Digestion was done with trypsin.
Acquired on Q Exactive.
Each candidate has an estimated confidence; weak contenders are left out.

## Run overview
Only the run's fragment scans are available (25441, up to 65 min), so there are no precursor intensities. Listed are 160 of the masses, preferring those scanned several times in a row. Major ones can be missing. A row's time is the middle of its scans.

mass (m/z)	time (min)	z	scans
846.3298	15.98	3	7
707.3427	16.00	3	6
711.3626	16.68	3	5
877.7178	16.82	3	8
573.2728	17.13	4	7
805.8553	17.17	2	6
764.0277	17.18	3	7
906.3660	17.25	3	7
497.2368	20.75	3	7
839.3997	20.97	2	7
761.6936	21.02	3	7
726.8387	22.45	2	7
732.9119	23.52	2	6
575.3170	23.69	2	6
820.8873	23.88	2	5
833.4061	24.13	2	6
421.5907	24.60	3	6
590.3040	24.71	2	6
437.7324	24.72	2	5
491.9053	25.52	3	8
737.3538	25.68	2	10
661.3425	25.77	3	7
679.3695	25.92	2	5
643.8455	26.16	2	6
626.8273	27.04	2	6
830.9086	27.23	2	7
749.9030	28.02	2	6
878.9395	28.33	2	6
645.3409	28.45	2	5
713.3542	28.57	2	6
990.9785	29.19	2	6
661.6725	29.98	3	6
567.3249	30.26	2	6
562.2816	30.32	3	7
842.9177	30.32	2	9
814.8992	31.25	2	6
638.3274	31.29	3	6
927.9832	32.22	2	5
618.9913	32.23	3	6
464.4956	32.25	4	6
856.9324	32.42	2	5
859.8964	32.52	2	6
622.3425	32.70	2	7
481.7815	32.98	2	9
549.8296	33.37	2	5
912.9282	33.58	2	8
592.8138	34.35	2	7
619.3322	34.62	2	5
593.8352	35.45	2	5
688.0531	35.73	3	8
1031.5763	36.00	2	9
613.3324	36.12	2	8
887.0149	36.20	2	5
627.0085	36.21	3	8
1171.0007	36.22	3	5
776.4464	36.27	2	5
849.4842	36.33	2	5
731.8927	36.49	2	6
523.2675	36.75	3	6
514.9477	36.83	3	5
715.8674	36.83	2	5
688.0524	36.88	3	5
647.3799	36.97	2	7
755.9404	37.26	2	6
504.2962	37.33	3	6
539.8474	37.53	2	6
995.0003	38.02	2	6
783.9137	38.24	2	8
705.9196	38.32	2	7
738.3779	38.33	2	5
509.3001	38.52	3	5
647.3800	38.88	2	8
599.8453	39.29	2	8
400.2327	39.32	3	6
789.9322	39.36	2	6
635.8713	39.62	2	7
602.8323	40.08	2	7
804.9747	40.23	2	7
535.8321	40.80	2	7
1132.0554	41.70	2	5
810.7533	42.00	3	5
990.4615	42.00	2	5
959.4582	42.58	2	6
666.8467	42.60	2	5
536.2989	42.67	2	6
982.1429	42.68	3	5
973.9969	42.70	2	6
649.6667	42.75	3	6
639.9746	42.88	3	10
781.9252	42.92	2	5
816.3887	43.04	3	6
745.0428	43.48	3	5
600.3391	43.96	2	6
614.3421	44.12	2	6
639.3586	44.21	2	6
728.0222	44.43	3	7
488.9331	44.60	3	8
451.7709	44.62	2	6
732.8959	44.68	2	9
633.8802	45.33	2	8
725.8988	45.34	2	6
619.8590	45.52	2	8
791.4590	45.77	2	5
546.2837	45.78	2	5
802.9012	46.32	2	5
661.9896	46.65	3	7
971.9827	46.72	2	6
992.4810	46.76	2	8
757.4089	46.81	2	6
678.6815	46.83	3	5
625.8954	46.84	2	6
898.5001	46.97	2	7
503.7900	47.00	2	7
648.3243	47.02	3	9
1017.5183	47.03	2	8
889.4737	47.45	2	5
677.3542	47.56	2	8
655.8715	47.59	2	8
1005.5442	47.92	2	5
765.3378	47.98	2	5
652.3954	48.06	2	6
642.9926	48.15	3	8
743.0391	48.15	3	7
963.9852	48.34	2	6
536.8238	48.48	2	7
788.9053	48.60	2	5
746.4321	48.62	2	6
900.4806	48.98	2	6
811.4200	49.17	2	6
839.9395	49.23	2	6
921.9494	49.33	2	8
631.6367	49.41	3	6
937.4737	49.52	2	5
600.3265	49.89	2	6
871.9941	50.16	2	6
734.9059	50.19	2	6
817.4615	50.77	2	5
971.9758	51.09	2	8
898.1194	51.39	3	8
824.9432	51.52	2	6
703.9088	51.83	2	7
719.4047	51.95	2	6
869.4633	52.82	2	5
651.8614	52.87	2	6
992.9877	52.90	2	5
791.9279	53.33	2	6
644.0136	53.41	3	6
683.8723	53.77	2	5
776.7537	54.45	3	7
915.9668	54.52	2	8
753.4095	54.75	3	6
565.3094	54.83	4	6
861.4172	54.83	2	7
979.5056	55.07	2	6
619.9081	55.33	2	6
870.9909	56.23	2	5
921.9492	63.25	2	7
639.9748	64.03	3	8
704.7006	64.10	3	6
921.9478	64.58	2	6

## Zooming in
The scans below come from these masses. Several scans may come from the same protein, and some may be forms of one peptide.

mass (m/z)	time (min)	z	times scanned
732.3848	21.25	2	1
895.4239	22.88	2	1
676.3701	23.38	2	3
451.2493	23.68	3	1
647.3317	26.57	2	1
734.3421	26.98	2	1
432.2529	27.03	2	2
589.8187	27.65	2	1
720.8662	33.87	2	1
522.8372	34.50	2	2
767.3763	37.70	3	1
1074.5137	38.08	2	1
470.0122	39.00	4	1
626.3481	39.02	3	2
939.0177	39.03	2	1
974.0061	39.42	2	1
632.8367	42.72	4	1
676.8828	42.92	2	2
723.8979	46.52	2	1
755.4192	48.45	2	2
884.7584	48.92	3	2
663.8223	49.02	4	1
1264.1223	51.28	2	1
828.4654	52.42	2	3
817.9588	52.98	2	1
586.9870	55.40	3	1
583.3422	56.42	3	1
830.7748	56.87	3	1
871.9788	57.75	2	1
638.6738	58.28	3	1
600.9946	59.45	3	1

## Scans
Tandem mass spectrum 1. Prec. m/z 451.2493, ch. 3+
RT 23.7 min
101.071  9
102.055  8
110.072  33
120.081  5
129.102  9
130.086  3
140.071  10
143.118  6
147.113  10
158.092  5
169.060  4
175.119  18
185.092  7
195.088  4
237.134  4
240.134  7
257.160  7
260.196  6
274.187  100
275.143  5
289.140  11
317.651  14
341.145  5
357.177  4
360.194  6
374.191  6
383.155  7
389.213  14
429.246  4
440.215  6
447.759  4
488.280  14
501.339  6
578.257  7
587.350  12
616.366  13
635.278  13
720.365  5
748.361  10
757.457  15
Explained peaks:
- 175.119: y1 +R
- 274.187: y2 +V
- 389.213: y3 +D
- 488.280: y4 +V
- 587.350: y5 +V
- 757.457: y7 +GL
- 447.759: y8++ +H
- 158.092: y1-NH3
- 257.160: y2-NH3
- 341.145: b3-H2O
- 440.215: b4-H2O
- 578.257: b5-NH3
- 289.140: b5-H2O++
- 635.278: b6-NH3
- 317.651: b6-H2O++
- 748.361: b7-NH3
- 374.191: b7-H2O++
- 101.071: a1
- 195.088: int HG
- 237.134: int VH
- 102.055: E immonium
- 110.072: H immonium
Call: QTEVHGLVVDVR (confidence 99%)

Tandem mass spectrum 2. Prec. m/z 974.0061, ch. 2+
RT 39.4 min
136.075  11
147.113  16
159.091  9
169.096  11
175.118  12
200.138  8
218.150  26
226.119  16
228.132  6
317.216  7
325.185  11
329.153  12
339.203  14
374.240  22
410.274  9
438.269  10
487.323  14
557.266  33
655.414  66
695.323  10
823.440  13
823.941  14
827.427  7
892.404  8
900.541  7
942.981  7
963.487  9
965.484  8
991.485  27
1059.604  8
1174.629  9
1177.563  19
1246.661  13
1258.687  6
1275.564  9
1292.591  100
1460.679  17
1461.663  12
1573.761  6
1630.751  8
Explained peaks:
- 147.113: y1 +K
- 218.150: y2 +A
- 317.216: y3 +V
- 374.240: y4 +G
- 487.323: y5 +L
- 655.414: y7 +PA
- 329.153: b3 +RGD
- 557.266: b5 +ID
- 991.485: b9
- 1177.563: b10 +W
- 1292.591: b11 +D
- 695.323: b12++ +P
- 1460.679: b13 +A
- 1573.761: b14 +L
- 200.138: y2-H2O
- 1275.564: b11-NH3
- 963.487: a9
- 965.484: precursor-NH3++
- 169.096: int PA
- 228.132: int GVA
- 339.203: int PALG
- 438.269: int PALGV
- 136.075: Y immonium
- 159.091: W immonium
Call: RGDIDATYVWDPALGVAK (confidence 99%)

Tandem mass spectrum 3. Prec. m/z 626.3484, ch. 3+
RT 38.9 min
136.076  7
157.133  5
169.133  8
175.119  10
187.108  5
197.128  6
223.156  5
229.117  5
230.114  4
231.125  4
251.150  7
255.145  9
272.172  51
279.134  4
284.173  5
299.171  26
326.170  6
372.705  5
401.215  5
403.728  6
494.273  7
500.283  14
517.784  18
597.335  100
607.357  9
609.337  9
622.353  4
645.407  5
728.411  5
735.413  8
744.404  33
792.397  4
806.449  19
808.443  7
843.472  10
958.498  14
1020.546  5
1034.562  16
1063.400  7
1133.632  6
Explained peaks:
- 175.119: y1 +R
- 272.172: y2 +P
- 401.215: y3 +E
- 500.283: y4 +V
- 597.335: y5 +P
- 299.171: y5++
- 744.404: y6 +F
- 372.705: y6++
- 843.472: y7 +V
- 958.498: y8 +D
- 494.273: b4
- 607.357: b5 +I
- 735.413: b7 +GA
- 806.449: b8 +A
- 403.728: b8++
- 1034.562: b10 +ID
- 517.784: b10++
- 1133.632: b11 +V
- 255.145: y2-NH3
- 808.443: y15-H2O++
- 169.133: int PV-CO
- 197.128: int PV
- 223.156: int HL-CO
- 229.117: int ID
- 251.150: int HL
- 326.170: int PVE
Call: DKHLIGAAIDVFPVEPR (confidence 99%)

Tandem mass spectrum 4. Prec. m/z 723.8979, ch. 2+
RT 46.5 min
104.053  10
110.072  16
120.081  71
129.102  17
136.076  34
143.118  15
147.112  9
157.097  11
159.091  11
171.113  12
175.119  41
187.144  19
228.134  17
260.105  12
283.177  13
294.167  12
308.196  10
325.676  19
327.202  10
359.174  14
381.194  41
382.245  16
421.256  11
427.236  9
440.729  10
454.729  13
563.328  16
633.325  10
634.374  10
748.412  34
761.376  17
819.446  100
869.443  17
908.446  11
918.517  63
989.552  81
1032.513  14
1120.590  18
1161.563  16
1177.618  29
Explained peaks:
- 175.119: y1 +R
- 421.256: y3 +FV
- 563.328: y5 +AA
- 748.412: y7 +NA
- 819.446: y8 +A
- 918.517: y9 +V
- 989.552: y10 +A
- 1120.590: y11 +M
- 1177.618: y12 +G
- 157.097: b2 +VG
- 327.202: b4 +LG
- 129.102: a2
- 143.118: int GL-CO
- 171.113: int GL
- 228.134: int GLG
- 260.105: int GMA
- 359.174: int GLGM
- 104.053: M immonium
- 120.081: F immonium
Call: VGLGMAVANAAAFVR (confidence 99%)

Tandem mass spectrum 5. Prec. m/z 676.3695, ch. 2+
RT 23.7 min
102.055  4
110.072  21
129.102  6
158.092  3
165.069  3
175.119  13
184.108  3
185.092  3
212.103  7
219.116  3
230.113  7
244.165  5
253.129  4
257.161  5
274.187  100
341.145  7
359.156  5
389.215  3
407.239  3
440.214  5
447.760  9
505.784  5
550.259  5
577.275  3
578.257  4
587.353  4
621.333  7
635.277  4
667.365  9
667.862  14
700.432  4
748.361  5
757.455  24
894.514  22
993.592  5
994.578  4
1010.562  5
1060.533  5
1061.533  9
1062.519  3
Same neutral mass as scan 1, in a different charge state and at about the same time. Recurring here: that scan's y1, y2, y3, y5, y7 and y8++.
Explained peaks:
- 175.119: y1 +R
- 274.187: y2 +V
- 389.215: y3 +D
- 587.353: y5 +VV
- 700.432: y6 +L
- 757.455: y7 +G
- 894.514: y8 +H
- 447.760: y8++
- 993.592: y9 +V
- 230.113: b2 +QT
- 359.156: b3 +E
- 158.092: y1-NH3
- 257.161: y2-NH3
- 212.103: b2-H2O
- 341.145: b3-H2O
- 440.214: b4-H2O
- 577.275: b5-H2O
- 578.257: b5-NH3
- 635.277: b6-NH3
- 748.361: b7-NH3
- 1060.533: b10-H2O
- 1061.533: b10-NH3
- 667.365: precursor-H2O++
- 667.862: precursor-NH3++
- 407.239: int VHGL
- 102.055: E immonium
- 110.072: H immonium
Call: QTEVHGLVVDVR (confidence 99%)

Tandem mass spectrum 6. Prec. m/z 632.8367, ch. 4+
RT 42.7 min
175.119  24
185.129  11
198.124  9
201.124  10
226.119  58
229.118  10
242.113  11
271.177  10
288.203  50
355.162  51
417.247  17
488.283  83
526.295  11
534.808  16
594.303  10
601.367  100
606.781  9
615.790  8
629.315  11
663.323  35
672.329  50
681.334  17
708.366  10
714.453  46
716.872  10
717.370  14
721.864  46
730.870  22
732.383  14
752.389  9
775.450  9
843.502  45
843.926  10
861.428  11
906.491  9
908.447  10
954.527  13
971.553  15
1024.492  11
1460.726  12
Explained peaks:
- 175.119: y1 +R
- 288.203: y2 +I
- 417.247: y3 +E
- 488.283: y4 +A
- 601.367: y5 +L
- 714.453: y6 +L
- 843.502: y7 +E
- 971.553: y8 +Q
- 534.808: y9++ +P
- 775.450: b7
- 906.491: b8 +M
- 594.303: b11++ +HGS
- 681.334: b13++ +SS
- 1460.726: b14 +V
- 730.870: b14++
- 271.177: y2-NH3
- 954.527: y8-NH3
- 526.295: y9-NH3++
- 672.329: b13-H2O++
- 721.864: b14-H2O++
- 185.129: int LA
- 198.124: int PQ-CO
- 226.119: int PQ
- 355.162: int PQE
Call: LPNTHLVMHGSSSVPQELLAEIR (confidence 99%)

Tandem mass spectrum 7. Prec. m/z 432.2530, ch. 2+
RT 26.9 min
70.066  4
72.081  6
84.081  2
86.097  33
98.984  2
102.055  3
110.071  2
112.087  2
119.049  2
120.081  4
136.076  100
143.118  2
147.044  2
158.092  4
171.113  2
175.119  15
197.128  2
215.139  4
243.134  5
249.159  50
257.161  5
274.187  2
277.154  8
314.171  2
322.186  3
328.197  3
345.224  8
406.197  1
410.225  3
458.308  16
Explained peaks:
- 175.119: y1 +R
- 274.187: y2 +V
- 345.224: y3 +A
- 458.308: y4 +L
- 277.154: b2 +YL
- 406.197: b3 +E
- 158.092: y1-NH3
- 257.161: y2-NH3
- 328.197: y3-NH3
- 249.159: a2
- 143.118: int AV-CO
- 171.113: int AV
- 215.139: int LE-CO
- 243.134: int LE
- 314.171: int ELA
- 72.081: V immonium
- 86.097: L/I immonium
- 102.055: E immonium
- 112.087: R-NH3 immonium
- 136.076: Y immonium
Call: YLELAVR (confidence 98%)

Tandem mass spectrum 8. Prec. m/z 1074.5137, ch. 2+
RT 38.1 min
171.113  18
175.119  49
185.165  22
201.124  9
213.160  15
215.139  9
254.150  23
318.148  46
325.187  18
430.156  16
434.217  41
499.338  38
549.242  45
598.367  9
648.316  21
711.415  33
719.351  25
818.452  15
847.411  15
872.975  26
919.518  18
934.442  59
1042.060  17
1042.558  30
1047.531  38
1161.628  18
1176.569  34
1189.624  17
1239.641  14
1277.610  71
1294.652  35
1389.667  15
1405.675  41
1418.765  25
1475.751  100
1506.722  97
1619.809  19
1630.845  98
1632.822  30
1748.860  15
Explained peaks:
- 175.119: y1 +R
- 434.217: y3 +MQ
- 549.242: y4 +D
- 648.316: y5 +V
- 719.351: y6 +A
- 847.411: y7 +Q
- 934.442: y8 +S
- 1047.531: y9 +L
- 1176.569: y10 +E
- 1277.610: y11 +T
- 1405.675: y12 +Q
- 1506.722: y13 +T
- 1619.809: y14 +I
- 1748.860: y15 +E
- 201.124: int LS
- 215.139: int IT
- 430.156: int NGEE
Call: VNGEEITQTELSQAVDMQR (confidence 99%)
Likely co-fragmented peptide: GLM(+15.99)AKPDGSIIETPITANFR, 2+, precursor 1074.06. Ions: b2 171.113, b3 318.148, y7 818.452, y10 1161.628, y13 1418.765, y15 1630.845

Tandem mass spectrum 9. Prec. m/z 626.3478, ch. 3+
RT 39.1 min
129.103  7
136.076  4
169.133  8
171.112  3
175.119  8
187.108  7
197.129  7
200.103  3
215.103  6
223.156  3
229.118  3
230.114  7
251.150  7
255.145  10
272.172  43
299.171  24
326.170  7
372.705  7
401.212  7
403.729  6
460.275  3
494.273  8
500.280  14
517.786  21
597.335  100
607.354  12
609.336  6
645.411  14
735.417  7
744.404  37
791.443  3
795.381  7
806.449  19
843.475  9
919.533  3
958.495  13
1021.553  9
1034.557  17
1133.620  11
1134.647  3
Same precursor as scan 3 and at about the same time. Shared peaks include that scan's y3, y4, y5, y5++, y6, y6++, y7 and y8.
Explained peaks:
- 175.119: y1 +R
- 272.172: y2 +P
- 401.212: y3 +E
- 500.280: y4 +V
- 597.335: y5 +P
- 299.171: y5++
- 744.404: y6 +F
- 372.705: y6++
- 843.475: y7 +V
- 958.495: y8 +D
- 494.273: b4
- 607.354: b5 +I
- 735.417: b7 +GA
- 806.449: b8 +A
- 403.729: b8++
- 919.533: b9 +I
- 460.275: b9++
- 1034.557: b10 +D
- 517.786: b10++
- 1133.620: b11 +V
- 255.145: y2-NH3
- 169.133: int PV-CO
- 171.112: int IG
- 187.108: int DV-CO
- 197.129: int PV
- 200.103: int GAA
- 215.103: int DV
- 223.156: int HL-CO
- 229.118: int ID
- 251.150: int HL
- 326.170: int PVE
Call: DKHLIGAAIDVFPVEPR (confidence 99%)

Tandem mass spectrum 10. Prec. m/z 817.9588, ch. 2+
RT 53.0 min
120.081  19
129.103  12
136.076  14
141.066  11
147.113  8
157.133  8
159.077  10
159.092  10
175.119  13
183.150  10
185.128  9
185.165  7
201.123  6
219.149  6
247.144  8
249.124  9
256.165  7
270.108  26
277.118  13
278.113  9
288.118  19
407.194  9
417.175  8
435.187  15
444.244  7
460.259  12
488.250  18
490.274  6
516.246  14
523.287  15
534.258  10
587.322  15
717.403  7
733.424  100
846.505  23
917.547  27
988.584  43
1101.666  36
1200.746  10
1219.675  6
Explained peaks:
- 147.113: y1 +K
- 523.287: y5
- 733.424: y7 +PL
- 846.505: y8 +I
- 917.547: y9 +A
- 988.584: y10 +A
- 1101.666: y11 +I
- 1200.746: y12 +V
- 159.077: b2 +GT
- 288.118: b3 +E
- 435.187: b4 +F
- 534.258: b5 +V
- 129.103: y1-H2O
- 141.066: b2-H2O
- 270.108: b3-H2O
- 417.175: b4-H2O
- 516.246: b5-H2O
- 407.194: a4
- 157.133: int IA-CO
- 185.128: int IA
- 219.149: int FV-CO
- 247.144: int FV
- 249.124: int EF-CO
- 256.165: int IAA
- 277.118: int EF
- 278.113: int GGY
- 488.250: int PLGGY
- 587.322: int PLGGYV
- 120.081: F immonium
- 136.076: Y immonium
Call: GTEFVIAAIPLGGYVK (confidence 99%)

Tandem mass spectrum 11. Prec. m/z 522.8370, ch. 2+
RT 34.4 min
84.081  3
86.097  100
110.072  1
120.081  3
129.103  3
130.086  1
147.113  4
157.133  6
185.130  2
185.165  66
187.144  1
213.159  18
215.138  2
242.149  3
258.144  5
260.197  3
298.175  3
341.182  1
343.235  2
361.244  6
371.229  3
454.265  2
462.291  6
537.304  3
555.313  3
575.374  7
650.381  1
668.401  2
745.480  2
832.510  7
Explained peaks:
- 147.113: y1 +K
- 260.197: y2 +L
- 361.244: y3 +T
- 462.291: y4 +T
- 575.374: y5 +L
- 371.229: b4
- 129.103: y1-H2O
- 130.086: y1-NH3
- 343.235: y3-H2O
- 185.165: int VL-CO
- 187.144: int LT-CO
- 213.159: int VL
- 215.138: int LT
- 258.144: int ISG
- 84.081: K-NH3 immonium
- 86.097: L/I immonium
Call: IISGVLTTLK (confidence 95%)

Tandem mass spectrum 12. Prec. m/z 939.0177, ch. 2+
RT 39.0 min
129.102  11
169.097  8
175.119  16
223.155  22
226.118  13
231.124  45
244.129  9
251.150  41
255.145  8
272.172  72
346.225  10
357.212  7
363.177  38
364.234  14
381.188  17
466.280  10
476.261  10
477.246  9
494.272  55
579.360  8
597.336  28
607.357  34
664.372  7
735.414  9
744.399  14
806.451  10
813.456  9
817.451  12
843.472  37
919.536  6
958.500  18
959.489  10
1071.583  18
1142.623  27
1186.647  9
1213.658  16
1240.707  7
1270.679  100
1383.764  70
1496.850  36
The same neutral mass as scan 9, at another charge and at about the same time. Recurring here: that scan's b8, b9, y1, y2, y5, y6, y7 and y8.
Explained peaks:
- 175.119: y1 +R
- 272.172: y2 +P
- 597.336: y5 +PVE
- 744.399: y6 +F
- 843.472: y7 +V
- 958.500: y8 +D
- 1071.583: y9 +I
- 1142.623: y10 +A
- 1213.658: y11 +A
- 1270.679: y12 +G
- 1383.764: y13 +I
- 1496.850: y14 +L
- 817.451: y15++ +H
- 244.129: b2 +DK
- 381.188: b3 +H
- 494.272: b4 +L
- 607.357: b5 +I
- 664.372: b6 +G
- 735.414: b7 +A
- 806.451: b8 +A
- 919.536: b9 +I
- 255.145: y2-NH3
- 226.118: b2-H2O
- 363.177: b3-H2O
- 476.261: b4-H2O
- 477.246: b4-NH3
- 466.280: a4
- 579.360: a5
- 223.155: int HL-CO
- 251.150: int HL
- 364.234: int HLI
Call: DKHLIGAAIDVFPVEPR (confidence 99%)

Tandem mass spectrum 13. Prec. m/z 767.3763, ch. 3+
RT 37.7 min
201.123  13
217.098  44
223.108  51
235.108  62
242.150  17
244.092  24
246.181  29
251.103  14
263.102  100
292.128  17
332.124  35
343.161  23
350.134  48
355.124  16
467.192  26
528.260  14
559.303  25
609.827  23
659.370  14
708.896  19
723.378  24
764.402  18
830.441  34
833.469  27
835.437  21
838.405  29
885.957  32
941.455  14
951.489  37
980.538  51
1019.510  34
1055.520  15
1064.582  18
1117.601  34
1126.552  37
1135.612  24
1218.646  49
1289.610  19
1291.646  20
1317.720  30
Explained peaks:
- 246.181: y2 +VK
- 833.469: y8
- 980.538: y9 +F
- 1117.601: y10 +H
- 559.303: y10++
- 1218.646: y11 +T
- 609.827: y11++
- 1317.720: y12 +V
- 708.896: y13++ +V
- 830.441: y15++ +NE
- 1019.510: y18++ +SYQ
- 263.102: b2 +FD
- 350.134: b3 +S
- 885.957: y16-NH3++
- 332.124: b3-H2O
- 235.108: a2
- 201.123: int VT
- 223.108: int SY-CO
- 244.092: int NE
- 251.103: int SY
- 292.128: int YQ
- 343.161: int NEV
Call: FDSYQNEVVTHFNSTATLVK (confidence 99%)

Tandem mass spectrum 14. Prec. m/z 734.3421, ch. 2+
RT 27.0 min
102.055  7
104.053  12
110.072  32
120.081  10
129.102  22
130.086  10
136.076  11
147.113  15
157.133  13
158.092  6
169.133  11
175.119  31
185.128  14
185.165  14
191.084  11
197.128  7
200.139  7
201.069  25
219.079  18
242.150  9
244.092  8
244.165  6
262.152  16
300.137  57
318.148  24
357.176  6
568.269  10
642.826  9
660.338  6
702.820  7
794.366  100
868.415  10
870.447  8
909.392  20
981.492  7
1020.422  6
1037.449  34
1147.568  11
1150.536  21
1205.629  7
Explained peaks:
- 175.119: y1 +R
- 568.269: y4 +TYE
- 794.366: y6 +PE
- 909.392: y7 +D
- 1037.449: y8 +Q
- 1150.536: y9 +I
- 219.079: b2 +MS
- 318.148: b3 +V
- 158.092: y1-NH3
- 1020.422: y8-NH3
- 201.069: b2-H2O
- 300.137: b3-H2O
- 191.084: a2
- 242.150: int IQ
- 244.092: int QD
- 357.176: int IQD
- 102.055: E immonium
- 104.053: M immonium
- 136.076: Y immonium
Call: MSVIQDPETYER (confidence 99%)

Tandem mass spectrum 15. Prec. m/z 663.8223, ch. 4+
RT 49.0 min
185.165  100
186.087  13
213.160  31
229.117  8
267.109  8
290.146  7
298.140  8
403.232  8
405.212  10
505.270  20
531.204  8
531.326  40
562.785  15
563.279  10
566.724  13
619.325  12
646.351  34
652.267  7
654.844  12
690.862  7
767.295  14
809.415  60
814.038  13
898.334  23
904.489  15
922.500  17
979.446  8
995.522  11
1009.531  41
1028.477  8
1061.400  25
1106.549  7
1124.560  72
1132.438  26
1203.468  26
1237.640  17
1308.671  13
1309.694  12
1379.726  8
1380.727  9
Explained peaks:
- 290.146: y2 +DR
- 403.232: y3 +L
- 531.326: y4 +K
- 646.351: y5 +D
- 809.415: y6 +Y
- 405.212: y6++
- 922.500: y7 +L
- 1009.531: y8 +S
- 505.270: y8++
- 1124.560: y9 +D
- 562.785: y9++
- 1237.640: y10 +I
- 619.325: y10++
- 1308.671: y11 +A
- 654.844: y11++
- 1379.726: y12 +A
- 814.038: y21+++
- 213.160: b2 +LV
- 979.446: b9
- 904.489: y7-H2O
- 1106.549: y9-H2O
- 185.165: a2
- 186.087: int AN
- 229.117: int ID
- 267.109: int EH
- 1380.727: y12 M+1
Call: LVANAEHEDMYAAIDSLYDKLDR (confidence 99%)

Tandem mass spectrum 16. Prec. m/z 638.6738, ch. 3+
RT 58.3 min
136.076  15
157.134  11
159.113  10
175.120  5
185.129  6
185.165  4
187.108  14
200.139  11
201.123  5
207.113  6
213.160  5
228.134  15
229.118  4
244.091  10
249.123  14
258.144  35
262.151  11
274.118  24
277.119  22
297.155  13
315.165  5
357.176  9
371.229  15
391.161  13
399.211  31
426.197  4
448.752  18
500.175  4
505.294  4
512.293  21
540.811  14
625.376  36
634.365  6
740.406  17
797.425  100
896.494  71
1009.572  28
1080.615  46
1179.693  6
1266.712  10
Explained peaks:
- 175.120: y1 +R
- 262.151: y2 +S
- 399.211: y3 +H
- 512.293: y4 +L
- 625.376: y5 +I
- 740.406: y6 +D
- 797.425: y7 +G
- 896.494: y8 +V
- 448.752: y8++
- 1009.572: y9 +I
- 505.294: y9++
- 1080.615: y10 +A
- 540.811: y10++
- 1179.693: y11 +V
- 1266.712: y12 +S
- 274.118: b3-H2O
- 157.134: int AI-CO
- 159.113: int SV-CO
- 185.129: int AI
- 185.165: int IV-CO
- 187.108: int SV
- 200.139: int NL-CO
- 201.123: int LS
- 213.160: int IV
- 228.134: int NL
- 229.118: int DI
- 244.091: int EN
- 249.123: int FE-CO
- 258.144: int SVA
- 277.119: int FE
- 297.155: int NLS-H2O
- 315.165: int NLS
- 357.176: int ENL
- 371.229: int LSVA
- 391.161: int FEN
Call: GSFENLSVAIVGDILHSR (confidence 99%)

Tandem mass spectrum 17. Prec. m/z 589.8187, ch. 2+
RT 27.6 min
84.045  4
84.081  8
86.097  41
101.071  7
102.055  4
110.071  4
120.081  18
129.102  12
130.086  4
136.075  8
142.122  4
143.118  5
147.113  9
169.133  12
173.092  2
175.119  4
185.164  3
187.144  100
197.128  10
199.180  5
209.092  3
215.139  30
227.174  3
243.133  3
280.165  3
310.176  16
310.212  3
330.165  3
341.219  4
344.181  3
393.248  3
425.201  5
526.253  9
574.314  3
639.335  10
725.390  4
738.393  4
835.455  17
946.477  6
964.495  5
Explained peaks:
- 147.113: y1 +K
- 310.176: y2 +Y
- 425.201: y3 +D
- 526.253: y4 +T
- 639.335: y5 +L
- 835.455: y7 +PV
- 964.495: y8 +E
- 215.139: b2 +TI
- 344.181: b3 +E
- 129.102: y1-H2O
- 130.086: y1-NH3
- 197.128: b2-H2O
- 187.144: a2
- 243.133: int IE
- 310.212: int PVL
- 330.165: int LTD
- 84.045: E-H2O immonium
- 84.081: K-NH3 immonium
- 86.097: L/I immonium
- 102.055: E immonium
- 136.075: Y immonium
Call: TIEPVLTDYK (confidence 99%)

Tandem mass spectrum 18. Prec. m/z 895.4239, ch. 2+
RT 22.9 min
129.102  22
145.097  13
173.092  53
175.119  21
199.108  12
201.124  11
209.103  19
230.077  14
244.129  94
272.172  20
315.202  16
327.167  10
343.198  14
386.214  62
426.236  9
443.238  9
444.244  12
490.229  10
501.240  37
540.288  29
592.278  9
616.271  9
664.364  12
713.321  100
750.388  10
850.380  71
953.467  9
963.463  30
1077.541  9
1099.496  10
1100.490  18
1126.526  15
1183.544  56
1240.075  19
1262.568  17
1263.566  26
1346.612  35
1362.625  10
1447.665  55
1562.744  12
Explained peaks:
- 175.119: y1 +R
- 272.172: y2 +P
- 386.214: y3 +N
- 501.240: y4 +D
- 616.271: y5 +D
- 713.321: y6 +P
- 850.380: y7 +H
- 963.463: y8 +I
- 1126.526: y9 +Y
- 1183.544: y10 +G
- 592.278: y10++
- 1346.612: y11 +Y
- 1447.665: y12 +T
- 173.092: b2 +TA
- 244.129: b3 +A
- 343.198: b4 +V
- 444.244: b5 +T
- 1077.541: b10
- 426.236: b5-H2O
- 145.097: a2
- 315.202: a4
- 201.124: int VT
- 230.077: int DN
Call: TAAVTYGYIHPDDNPR (confidence 90%)

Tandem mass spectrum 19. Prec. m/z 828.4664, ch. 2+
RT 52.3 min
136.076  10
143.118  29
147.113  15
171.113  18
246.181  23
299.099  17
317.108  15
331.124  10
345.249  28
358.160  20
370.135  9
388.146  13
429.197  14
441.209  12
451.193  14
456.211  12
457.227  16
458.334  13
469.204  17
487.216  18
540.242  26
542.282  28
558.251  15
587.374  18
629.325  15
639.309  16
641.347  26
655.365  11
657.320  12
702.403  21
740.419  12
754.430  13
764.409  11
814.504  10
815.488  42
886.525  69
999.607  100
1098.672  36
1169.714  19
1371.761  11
Explained peaks:
- 147.113: y1 +K
- 246.181: y2 +V
- 345.249: y3 +V
- 587.374: y5 +E(+14.02)V
- 702.403: y6 +D
- 815.488: y7 +L
- 886.525: y8 +A
- 999.607: y9 +L
- 1098.672: y10 +V
- 1169.714: y11 +A
- 1371.761: y13 +SD
- 171.113: b2 +GL
- 487.216: b6
- 558.251: b7 +A
- 657.320: b8 +V
- 469.204: b6-H2O
- 540.242: b7-H2O
- 639.309: b8-H2O
- 143.118: a2
- 629.325: a8
- 317.108: int GGSD
- 331.124: int GSDA
- 358.160: int DE(+14.02)V
- 457.227: int DE(+14.02)VV
Call: GLGGSDAVLALDE(+14.02)VVVK (confidence 65%) or GLGGSDAVLALD(+14.02)EVVVK (confidence 5%)

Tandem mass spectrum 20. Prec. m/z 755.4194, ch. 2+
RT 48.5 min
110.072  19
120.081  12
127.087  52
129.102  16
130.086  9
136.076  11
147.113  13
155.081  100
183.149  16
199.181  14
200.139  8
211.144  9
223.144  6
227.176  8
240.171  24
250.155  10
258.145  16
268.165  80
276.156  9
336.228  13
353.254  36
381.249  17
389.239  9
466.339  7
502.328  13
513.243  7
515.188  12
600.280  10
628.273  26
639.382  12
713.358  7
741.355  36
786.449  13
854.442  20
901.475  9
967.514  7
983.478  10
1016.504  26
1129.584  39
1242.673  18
Explained peaks:
- 147.113: y1 +K
- 276.156: y2 +E
- 389.239: y3 +I
- 502.328: y4 +L
- 639.382: y5 +H
- 786.449: y6 +F
- 901.475: y7 +D
- 1016.504: y8 +D
- 1129.584: y9 +L
- 1242.673: y10 +L
- 155.081: b2 +GP
- 268.165: b3 +L
- 381.249: b4 +L
- 129.102: y1-H2O
- 130.086: y1-NH3
- 258.145: y2-H2O
- 250.155: b3-H2O
- 127.087: a2
- 240.171: a3
- 353.254: a4
- 183.149: int PL-CO
- 199.181: int LL-CO
- 211.144: int PL
- 227.176: int LL
- 513.243: int DFHL
- 515.188: int DDFH
- 110.072: H immonium
- 120.081: F immonium
Call: GPLLLDDFHLIEK (confidence 99%)

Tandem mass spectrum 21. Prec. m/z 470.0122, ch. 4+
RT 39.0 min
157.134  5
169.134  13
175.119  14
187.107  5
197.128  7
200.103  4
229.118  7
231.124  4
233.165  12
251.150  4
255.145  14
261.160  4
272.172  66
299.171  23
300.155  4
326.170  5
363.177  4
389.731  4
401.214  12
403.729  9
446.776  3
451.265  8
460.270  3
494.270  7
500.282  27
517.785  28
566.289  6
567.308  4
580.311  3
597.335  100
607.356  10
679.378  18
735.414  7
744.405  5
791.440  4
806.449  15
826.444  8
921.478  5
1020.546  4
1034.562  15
The same neutral mass as scan 12, in a different charge state and at about the same time. Shared peaks include that scan's b4, b5, b7, b8, y1, y2, y5 and y6.
Explained peaks:
- 175.119: y1 +R
- 272.172: y2 +P
- 401.214: y3 +E
- 500.282: y4 +V
- 597.335: y5 +P
- 299.171: y5++
- 744.405: y6 +F
- 494.270: b4
- 607.356: b5 +I
- 735.414: b7 +GA
- 806.449: b8 +A
- 403.729: b8++
- 460.270: b9++ +I
- 1034.562: b10 +D
- 517.785: b10++
- 255.145: y2-NH3
- 580.311: y5-NH3
- 826.444: y7-NH3
- 363.177: b3-H2O
- 451.265: b9-H2O++
- 169.134: int PV-CO
- 197.128: int PV
- 200.103: int GAA
- 229.118: int ID
- 251.150: int HL
- 300.155: int AID
- 326.170: int PVE
Call: DKHLIGAAIDVFPVEPR (confidence 99%)

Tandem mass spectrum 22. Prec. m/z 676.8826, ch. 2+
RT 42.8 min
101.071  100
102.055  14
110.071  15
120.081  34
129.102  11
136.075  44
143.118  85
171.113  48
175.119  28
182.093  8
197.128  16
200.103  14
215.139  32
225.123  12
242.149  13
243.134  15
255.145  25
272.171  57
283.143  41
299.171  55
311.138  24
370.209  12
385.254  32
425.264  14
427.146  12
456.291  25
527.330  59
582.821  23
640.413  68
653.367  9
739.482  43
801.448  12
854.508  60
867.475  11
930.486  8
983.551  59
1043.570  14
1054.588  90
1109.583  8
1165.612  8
Explained peaks:
- 175.119: y1 +R
- 272.171: y2 +P
- 385.254: y3 +L
- 456.291: y4 +A
- 527.330: y5 +A
- 640.413: y6 +I
- 739.482: y7 +V
- 854.508: y8 +D
- 983.551: y9 +E
- 1054.588: y10 +A
- 171.113: b2 +GL
- 299.171: b3 +Q
- 370.209: b4 +A
- 255.145: y2-NH3
- 1165.612: y11-NH3
- 582.821: y11-H2O++
- 143.118: a2
- 200.103: int QA
- 242.149: int LQ
- 101.071: Q immonium
- 102.055: E immonium
Call: GLQAEDVIAALPR (confidence 99%)

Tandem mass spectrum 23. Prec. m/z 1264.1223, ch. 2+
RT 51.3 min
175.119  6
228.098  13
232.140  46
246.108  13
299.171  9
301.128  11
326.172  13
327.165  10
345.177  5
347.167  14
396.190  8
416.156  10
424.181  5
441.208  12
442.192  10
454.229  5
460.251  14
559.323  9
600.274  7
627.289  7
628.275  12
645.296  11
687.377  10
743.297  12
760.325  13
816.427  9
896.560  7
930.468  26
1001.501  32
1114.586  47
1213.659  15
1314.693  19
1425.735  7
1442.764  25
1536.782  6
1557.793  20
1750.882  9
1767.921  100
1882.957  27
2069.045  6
Explained peaks:
- 175.119: y1 +R
- 232.140: y2 +G
- 347.167: y3 +D
- 460.251: y4 +I
- 559.323: y5 +V
- 687.377: y6 +Q
- 816.427: y7 +E
- 930.468: y8 +N
- 1001.501: y9 +A
- 1114.586: y10 +L
- 1213.659: y11 +V
- 1314.693: y12 +T
- 1442.764: y13 +Q
- 1557.793: y14 +D
- 1767.921: y16 +PI
- 1882.957: y17 +D
- 2069.045: y18 +W
- 246.108: b3 +SGT
- 345.177: b4 +V
- 645.296: b6 +NW
- 760.325: b7 +D
- 1425.735: y13-NH3
- 1750.882: y16-NH3
- 228.098: b3-H2O
- 327.165: b4-H2O
- 441.208: b5-H2O
- 442.192: b5-NH3
- 627.289: b6-H2O
- 628.275: b6-NH3
- 743.297: b7-NH3
- 299.171: int LAN
- 301.128: int NW
- 326.172: int DPI
- 416.156: int NWD
- 454.229: int PIDQ
Call: SGTVNWDPIDQTVLANEQVIDGR (confidence 99%)

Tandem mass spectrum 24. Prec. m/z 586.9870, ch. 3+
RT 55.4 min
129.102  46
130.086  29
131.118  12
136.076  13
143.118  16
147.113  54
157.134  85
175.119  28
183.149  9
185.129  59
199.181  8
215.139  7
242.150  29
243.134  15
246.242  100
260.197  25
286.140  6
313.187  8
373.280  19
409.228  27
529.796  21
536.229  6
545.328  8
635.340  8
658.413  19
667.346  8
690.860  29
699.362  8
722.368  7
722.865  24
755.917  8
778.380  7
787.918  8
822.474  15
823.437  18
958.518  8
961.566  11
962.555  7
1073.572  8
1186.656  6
Explained peaks:
- 147.113: y1 +K
- 260.197: y2 +L
- 373.280: y3 +I
- 545.328: y5 +GD
- 658.413: y6 +L
- 1073.572: y9 +DHY
- 1186.656: y10 +I
- 667.346: y11++ +M(+15.99)
- 787.918: y13++ +LQ
- 823.437: y14++ +A
- 185.129: b2 +LA
- 129.102: y1-H2O
- 130.086: y1-NH3
- 722.368: y12-H2O++
- 722.865: y12-NH3++
- 755.917: y13-CH4SO++
- 157.134: a2
- 242.150: int LQ
- 286.140: int LGD
- 313.187: int ALQ
- 136.076: Y immonium
Call: LALQM(+15.99)IDHYLGDILK (confidence 99%)

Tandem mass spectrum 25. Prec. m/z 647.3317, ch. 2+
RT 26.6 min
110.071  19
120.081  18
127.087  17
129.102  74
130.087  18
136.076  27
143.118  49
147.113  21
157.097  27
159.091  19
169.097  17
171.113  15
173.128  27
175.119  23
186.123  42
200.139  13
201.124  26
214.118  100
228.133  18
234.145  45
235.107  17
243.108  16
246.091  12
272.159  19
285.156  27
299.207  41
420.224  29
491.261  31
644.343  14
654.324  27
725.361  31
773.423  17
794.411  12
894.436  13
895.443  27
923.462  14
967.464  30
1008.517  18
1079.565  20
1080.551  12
Explained peaks:
- 147.113: y1 +K
- 234.145: y2 +S
- 420.224: y3 +W
- 491.261: y4 +A
- 654.324: y5 +Y
- 725.361: y6 +A
- 967.464: y8 +NQ
- 1080.551: y9 +I
- 157.097: b2 +VG
- 214.118: b3 +G
- 130.087: y1-NH3
- 129.102: a2
- 186.123: a3
- 143.118: int GI-CO
- 171.113: int GI
- 200.139: int IN-CO
- 228.133: int IN
- 235.107: int AY
- 243.108: int NQ
- 285.156: int GIN
- 136.076: Y immonium
- 159.091: W immonium
Call: VGGINQAYAWSK (confidence 99%)

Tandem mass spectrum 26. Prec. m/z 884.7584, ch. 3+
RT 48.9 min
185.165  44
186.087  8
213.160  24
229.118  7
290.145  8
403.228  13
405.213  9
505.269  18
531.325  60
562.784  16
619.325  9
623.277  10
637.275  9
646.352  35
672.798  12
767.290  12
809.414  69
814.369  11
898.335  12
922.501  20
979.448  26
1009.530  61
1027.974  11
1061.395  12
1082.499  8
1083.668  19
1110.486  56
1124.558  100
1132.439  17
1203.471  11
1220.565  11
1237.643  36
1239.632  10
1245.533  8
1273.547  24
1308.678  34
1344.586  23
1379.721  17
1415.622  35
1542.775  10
The same neutral mass as scan 15, in a different charge state and at about the same time. The peaks in common include scan 15's y8, y8++, y9, y9++, y10, y10++, y11 and y12.
Explained peaks:
- 290.145: y2 +DR
- 403.228: y3 +L
- 531.325: y4 +K
- 646.352: y5 +D
- 809.414: y6 +Y
- 405.213: y6++
- 922.501: y7 +L
- 1009.530: y8 +S
- 505.269: y8++
- 1124.558: y9 +D
- 562.784: y9++
- 1237.643: y10 +I
- 619.325: y10++
- 1308.678: y11 +A
- 1379.721: y12 +A
- 1542.775: y13 +Y
- 1027.974: y17++
- 1220.565: y21++
- 213.160: b2 +LV
- 979.448: b9
- 1110.486: b10 +M
- 1273.547: b11 +Y
- 637.275: b11++
- 1344.586: b12 +A
- 672.798: b12++
- 1415.622: b13 +A
- 185.165: a2
- 1082.499: a10
- 186.087: int AN
- 229.118: int ID
Call: LVANAEHEDMYAAIDSLYDKLDR (confidence 99%)

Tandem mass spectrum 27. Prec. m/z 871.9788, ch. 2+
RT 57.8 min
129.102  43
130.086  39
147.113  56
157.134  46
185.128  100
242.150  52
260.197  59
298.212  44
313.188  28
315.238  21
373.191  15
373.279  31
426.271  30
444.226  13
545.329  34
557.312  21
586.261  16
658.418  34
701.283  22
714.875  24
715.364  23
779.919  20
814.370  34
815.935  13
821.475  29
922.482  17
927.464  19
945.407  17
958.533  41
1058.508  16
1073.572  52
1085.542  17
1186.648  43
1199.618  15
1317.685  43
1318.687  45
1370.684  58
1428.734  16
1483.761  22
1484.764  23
Compared with scan 24, this peptide measures about 16.00 Da lighter. The peaks in common include scan 24's b2, y1, y2, y3, y5, y6, y9 and y10. Moved by the same mass, divided by the ion's charge: scan 24's y13++ to 779.919.
Explained peaks:
- 147.113: y1 +K
- 260.197: y2 +L
- 373.279: y3 +I
- 545.329: y5 +GD
- 658.418: y6 +L
- 821.475: y7 +Y
- 958.533: y8 +H
- 1073.572: y9 +D
- 1186.648: y10 +I
- 1317.685: y11 +M
- 779.919: y13++ +LQ
- 185.128: b2 +LA
- 298.212: b3 +L
- 426.271: b4 +Q
- 557.312: b5 +M
- 922.482: b8 +IDH
- 1085.542: b9 +Y
- 1370.684: b12 +LGD
- 1483.761: b13 +I
- 129.102: y1-H2O
- 130.086: y1-NH3
- 157.134: a2
- 242.150: int LQ
- 313.188: int ALQ
- 373.191: int LQM
- 444.226: int ALQM
- 1318.687: y11 M+1
- 1484.764: b13 M+1
Call: LALQMIDHYLGDILK (confidence 99%)

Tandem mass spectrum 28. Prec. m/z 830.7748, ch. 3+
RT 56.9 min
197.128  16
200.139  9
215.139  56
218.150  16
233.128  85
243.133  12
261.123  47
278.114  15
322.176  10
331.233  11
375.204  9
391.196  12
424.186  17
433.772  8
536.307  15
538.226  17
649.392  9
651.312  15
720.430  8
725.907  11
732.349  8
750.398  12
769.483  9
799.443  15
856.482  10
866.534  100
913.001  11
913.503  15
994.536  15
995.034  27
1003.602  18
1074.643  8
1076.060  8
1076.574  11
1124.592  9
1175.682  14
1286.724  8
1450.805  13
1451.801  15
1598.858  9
Explained peaks:
- 218.150: y2 +AK
- 331.233: y3 +L
- 769.483: y7
- 866.534: y8 +P
- 433.772: y8++
- 1003.602: y9 +H
- 1074.643: y10 +A
- 1175.682: y11 +T
- 1450.805: y13 +FQ
- 725.907: y13++
- 799.443: y14++ +F
- 913.001: y16++ +NL
- 994.536: y17++ +Y
- 1076.060: y18++ +Y
- 1124.592: y19++ +P
- 243.133: b2 +EL
- 200.139: y2-H2O
- 1286.724: y12-NH3
- 322.176: b3-H2O
- 215.139: a2
- 197.128: int PV
- 233.128: int PY-CO
- 261.123: int PY
- 278.114: int YN
- 375.204: int NLF
- 391.196: int YNL
- 424.186: int PYY
- 536.307: int PPVLE
- 538.226: int PYYN
- 649.392: int PPVLEL
- 651.312: int PYYNL
- 913.503: y16++ M+1
- 995.034: y17++ M+1
- 1451.801: y13 M+1
Call: ELPYYNLFFQTAHPPVLELAK (confidence 99%)

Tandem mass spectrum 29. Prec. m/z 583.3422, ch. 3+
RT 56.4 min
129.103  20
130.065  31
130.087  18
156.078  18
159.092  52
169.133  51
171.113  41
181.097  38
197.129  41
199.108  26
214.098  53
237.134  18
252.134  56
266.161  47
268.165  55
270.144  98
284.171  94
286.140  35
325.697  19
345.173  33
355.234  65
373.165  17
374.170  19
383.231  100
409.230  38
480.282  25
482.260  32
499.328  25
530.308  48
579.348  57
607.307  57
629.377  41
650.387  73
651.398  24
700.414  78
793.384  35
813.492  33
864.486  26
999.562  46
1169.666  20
Explained peaks:
- 284.171: y2 +HK
- 530.308: y4 +FV
- 629.377: y5 +V
- 700.414: y6 +A
- 813.492: y7 +L
- 999.562: y9 +DA
- 1169.666: y11 +AV
- 199.108: b2 +PT
- 270.144: b3 +A
- 383.231: b4 +I
- 480.282: b5 +P
- 579.348: b6 +V
- 650.387: b7 +A
- 864.486: b9 +VD
- 129.103: y1-H2O
- 130.087: y1-NH3
- 266.161: y2-H2O
- 181.097: b2-H2O
- 252.134: b3-H2O
- 171.113: a2
- 355.234: a4
- 169.133: int PV-CO
- 197.129: int PV
- 237.134: int VH
- 268.165: int PVA
- 286.140: int AVD
- 482.260: int PVAVD
Call: PTAIPVAVDALAVFVHK (confidence 99%)

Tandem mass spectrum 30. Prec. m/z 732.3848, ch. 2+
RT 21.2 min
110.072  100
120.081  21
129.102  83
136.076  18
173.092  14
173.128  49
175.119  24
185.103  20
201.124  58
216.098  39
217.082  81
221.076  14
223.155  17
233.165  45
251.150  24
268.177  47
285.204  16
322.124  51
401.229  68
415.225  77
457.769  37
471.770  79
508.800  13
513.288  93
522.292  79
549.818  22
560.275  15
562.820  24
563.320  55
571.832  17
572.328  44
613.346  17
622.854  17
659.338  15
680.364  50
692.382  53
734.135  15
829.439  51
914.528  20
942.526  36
Explained peaks:
- 221.076: y2 +DS
- 322.124: y3 +T
- 285.204: b2 +KR
- 692.382: b5 +PFY
- 829.439: b6 +H
- 415.225: b6++
- 942.526: b7 +L
- 471.770: b7++
- 522.292: b8++ +T
- 571.832: b9++ +V
- 659.338: y11-H2O++
- 268.177: b2-NH3
- 513.288: b8-H2O++
- 562.820: b9-H2O++
- 563.320: b9-NH3++
- 613.346: b10-H2O++
- 914.528: a7
- 173.128: int TV-CO
- 201.124: int TV
- 217.082: int TD
- 223.155: int HL-CO
- 251.150: int HL
- 401.229: int RPF
- 110.072: H immonium
- 120.081: F immonium
- 136.076: Y immonium
Call: KRPFYHLTVTDS (confidence 99%)

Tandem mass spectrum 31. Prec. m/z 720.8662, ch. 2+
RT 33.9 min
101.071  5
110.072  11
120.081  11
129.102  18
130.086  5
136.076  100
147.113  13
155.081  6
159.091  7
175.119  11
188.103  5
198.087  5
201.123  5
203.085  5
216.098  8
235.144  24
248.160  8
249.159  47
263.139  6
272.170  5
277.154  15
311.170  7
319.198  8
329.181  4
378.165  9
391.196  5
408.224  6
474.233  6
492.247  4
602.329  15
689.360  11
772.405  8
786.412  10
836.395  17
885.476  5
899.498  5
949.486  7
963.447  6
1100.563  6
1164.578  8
Explained peaks:
- 147.113: y1 +K
- 248.160: y2 +T
- 319.198: y3 +A
- 602.329: y5 +PW
- 689.360: y6 +S
- 836.395: y7 +M(+15.99)
- 949.486: y8 +I
- 1164.578: y10 +NT
- 277.154: b2 +YL
- 391.196: b3 +N
- 492.247: b4 +T
- 129.102: y1-H2O
- 130.086: y1-NH3
- 885.476: y8-CH4SO
- 474.233: b4-H2O
- 249.159: a2
- 188.103: int NT-CO
- 198.087: int NT-H2O
- 216.098: int NT
- 311.170: int LNT-H2O
- 329.181: int LNT
- 136.076: Y immonium
- 159.091: W immonium
Call: YLNTIM(+15.99)SPWATK (confidence 99%)

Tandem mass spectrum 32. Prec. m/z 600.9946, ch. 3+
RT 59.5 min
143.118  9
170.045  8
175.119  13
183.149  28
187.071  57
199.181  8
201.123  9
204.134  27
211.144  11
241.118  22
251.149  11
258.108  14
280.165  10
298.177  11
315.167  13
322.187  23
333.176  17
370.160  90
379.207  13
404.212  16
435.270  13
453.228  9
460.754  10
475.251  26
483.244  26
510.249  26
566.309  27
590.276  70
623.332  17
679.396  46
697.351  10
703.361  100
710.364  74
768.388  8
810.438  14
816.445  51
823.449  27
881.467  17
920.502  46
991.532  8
Explained peaks:
- 175.119: y1 +R
- 379.207: y3 +FG
- 510.249: y4 +M
- 623.332: y5 +L
- 710.364: y6 +S
- 823.449: y7 +L
- 920.502: y8 +P
- 460.754: y8++
- 991.532: y9 +A
- 251.149: b2 +IH
- 322.187: b3 +A
- 435.270: b4 +L
- 566.309: b5 +M
- 679.396: b6 +L
- 810.438: b7 +M
- 881.467: b8 +A
- 280.165: int PLS-H2O
- 298.177: int PLS
- 453.228: int HALM
Call: IHALMLMAPLSLMFGR (confidence 99%)

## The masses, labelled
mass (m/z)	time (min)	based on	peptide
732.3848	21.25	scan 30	KRPFYHLTVTDS
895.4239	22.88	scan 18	TAAVTYGYIHPDDNPR
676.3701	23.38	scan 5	QTEVHGLVVDVR
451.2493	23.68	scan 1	QTEVHGLVVDVR
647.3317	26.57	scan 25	VGGINQAYAWSK
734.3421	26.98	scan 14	MSVIQDPETYER
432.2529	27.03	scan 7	YLELAVR
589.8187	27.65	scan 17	TIEPVLTDYK
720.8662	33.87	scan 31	YLNTIM(+15.99)SPWATK
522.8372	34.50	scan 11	IISGVLTTLK
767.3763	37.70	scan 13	FDSYQNEVVTHFNSTATLVK
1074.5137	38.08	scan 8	VNGEEITQTELSQAVDMQR
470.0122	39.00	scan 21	DKHLIGAAIDVFPVEPR
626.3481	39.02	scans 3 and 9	DKHLIGAAIDVFPVEPR
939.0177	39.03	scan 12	DKHLIGAAIDVFPVEPR
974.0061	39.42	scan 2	RGDIDATYVWDPALGVAK
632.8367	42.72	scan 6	LPNTHLVMHGSSSVPQELLAEIR
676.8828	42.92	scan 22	GLQAEDVIAALPR
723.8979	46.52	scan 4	VGLGMAVANAAAFVR
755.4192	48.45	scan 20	GPLLLDDFHLIEK
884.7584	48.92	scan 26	LVANAEHEDMYAAIDSLYDKLDR
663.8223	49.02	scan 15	LVANAEHEDMYAAIDSLYDKLDR
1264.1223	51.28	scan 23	SGTVNWDPIDQTVLANEQVIDGR
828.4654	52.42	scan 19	GLGGSDAVLALDE(+14.02)VVVK (uncertain)
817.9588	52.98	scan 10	GTEFVIAAIPLGGYVK
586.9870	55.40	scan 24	LALQM(+15.99)IDHYLGDILK
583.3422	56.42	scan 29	PTAIPVAVDALAVFVHK
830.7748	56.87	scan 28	ELPYYNLFFQTAHPPVLELAK
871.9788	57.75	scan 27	LALQMIDHYLGDILK
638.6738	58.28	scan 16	GSFENLSVAIVGDILHSR
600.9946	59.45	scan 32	IHALMLMAPLSLMFGR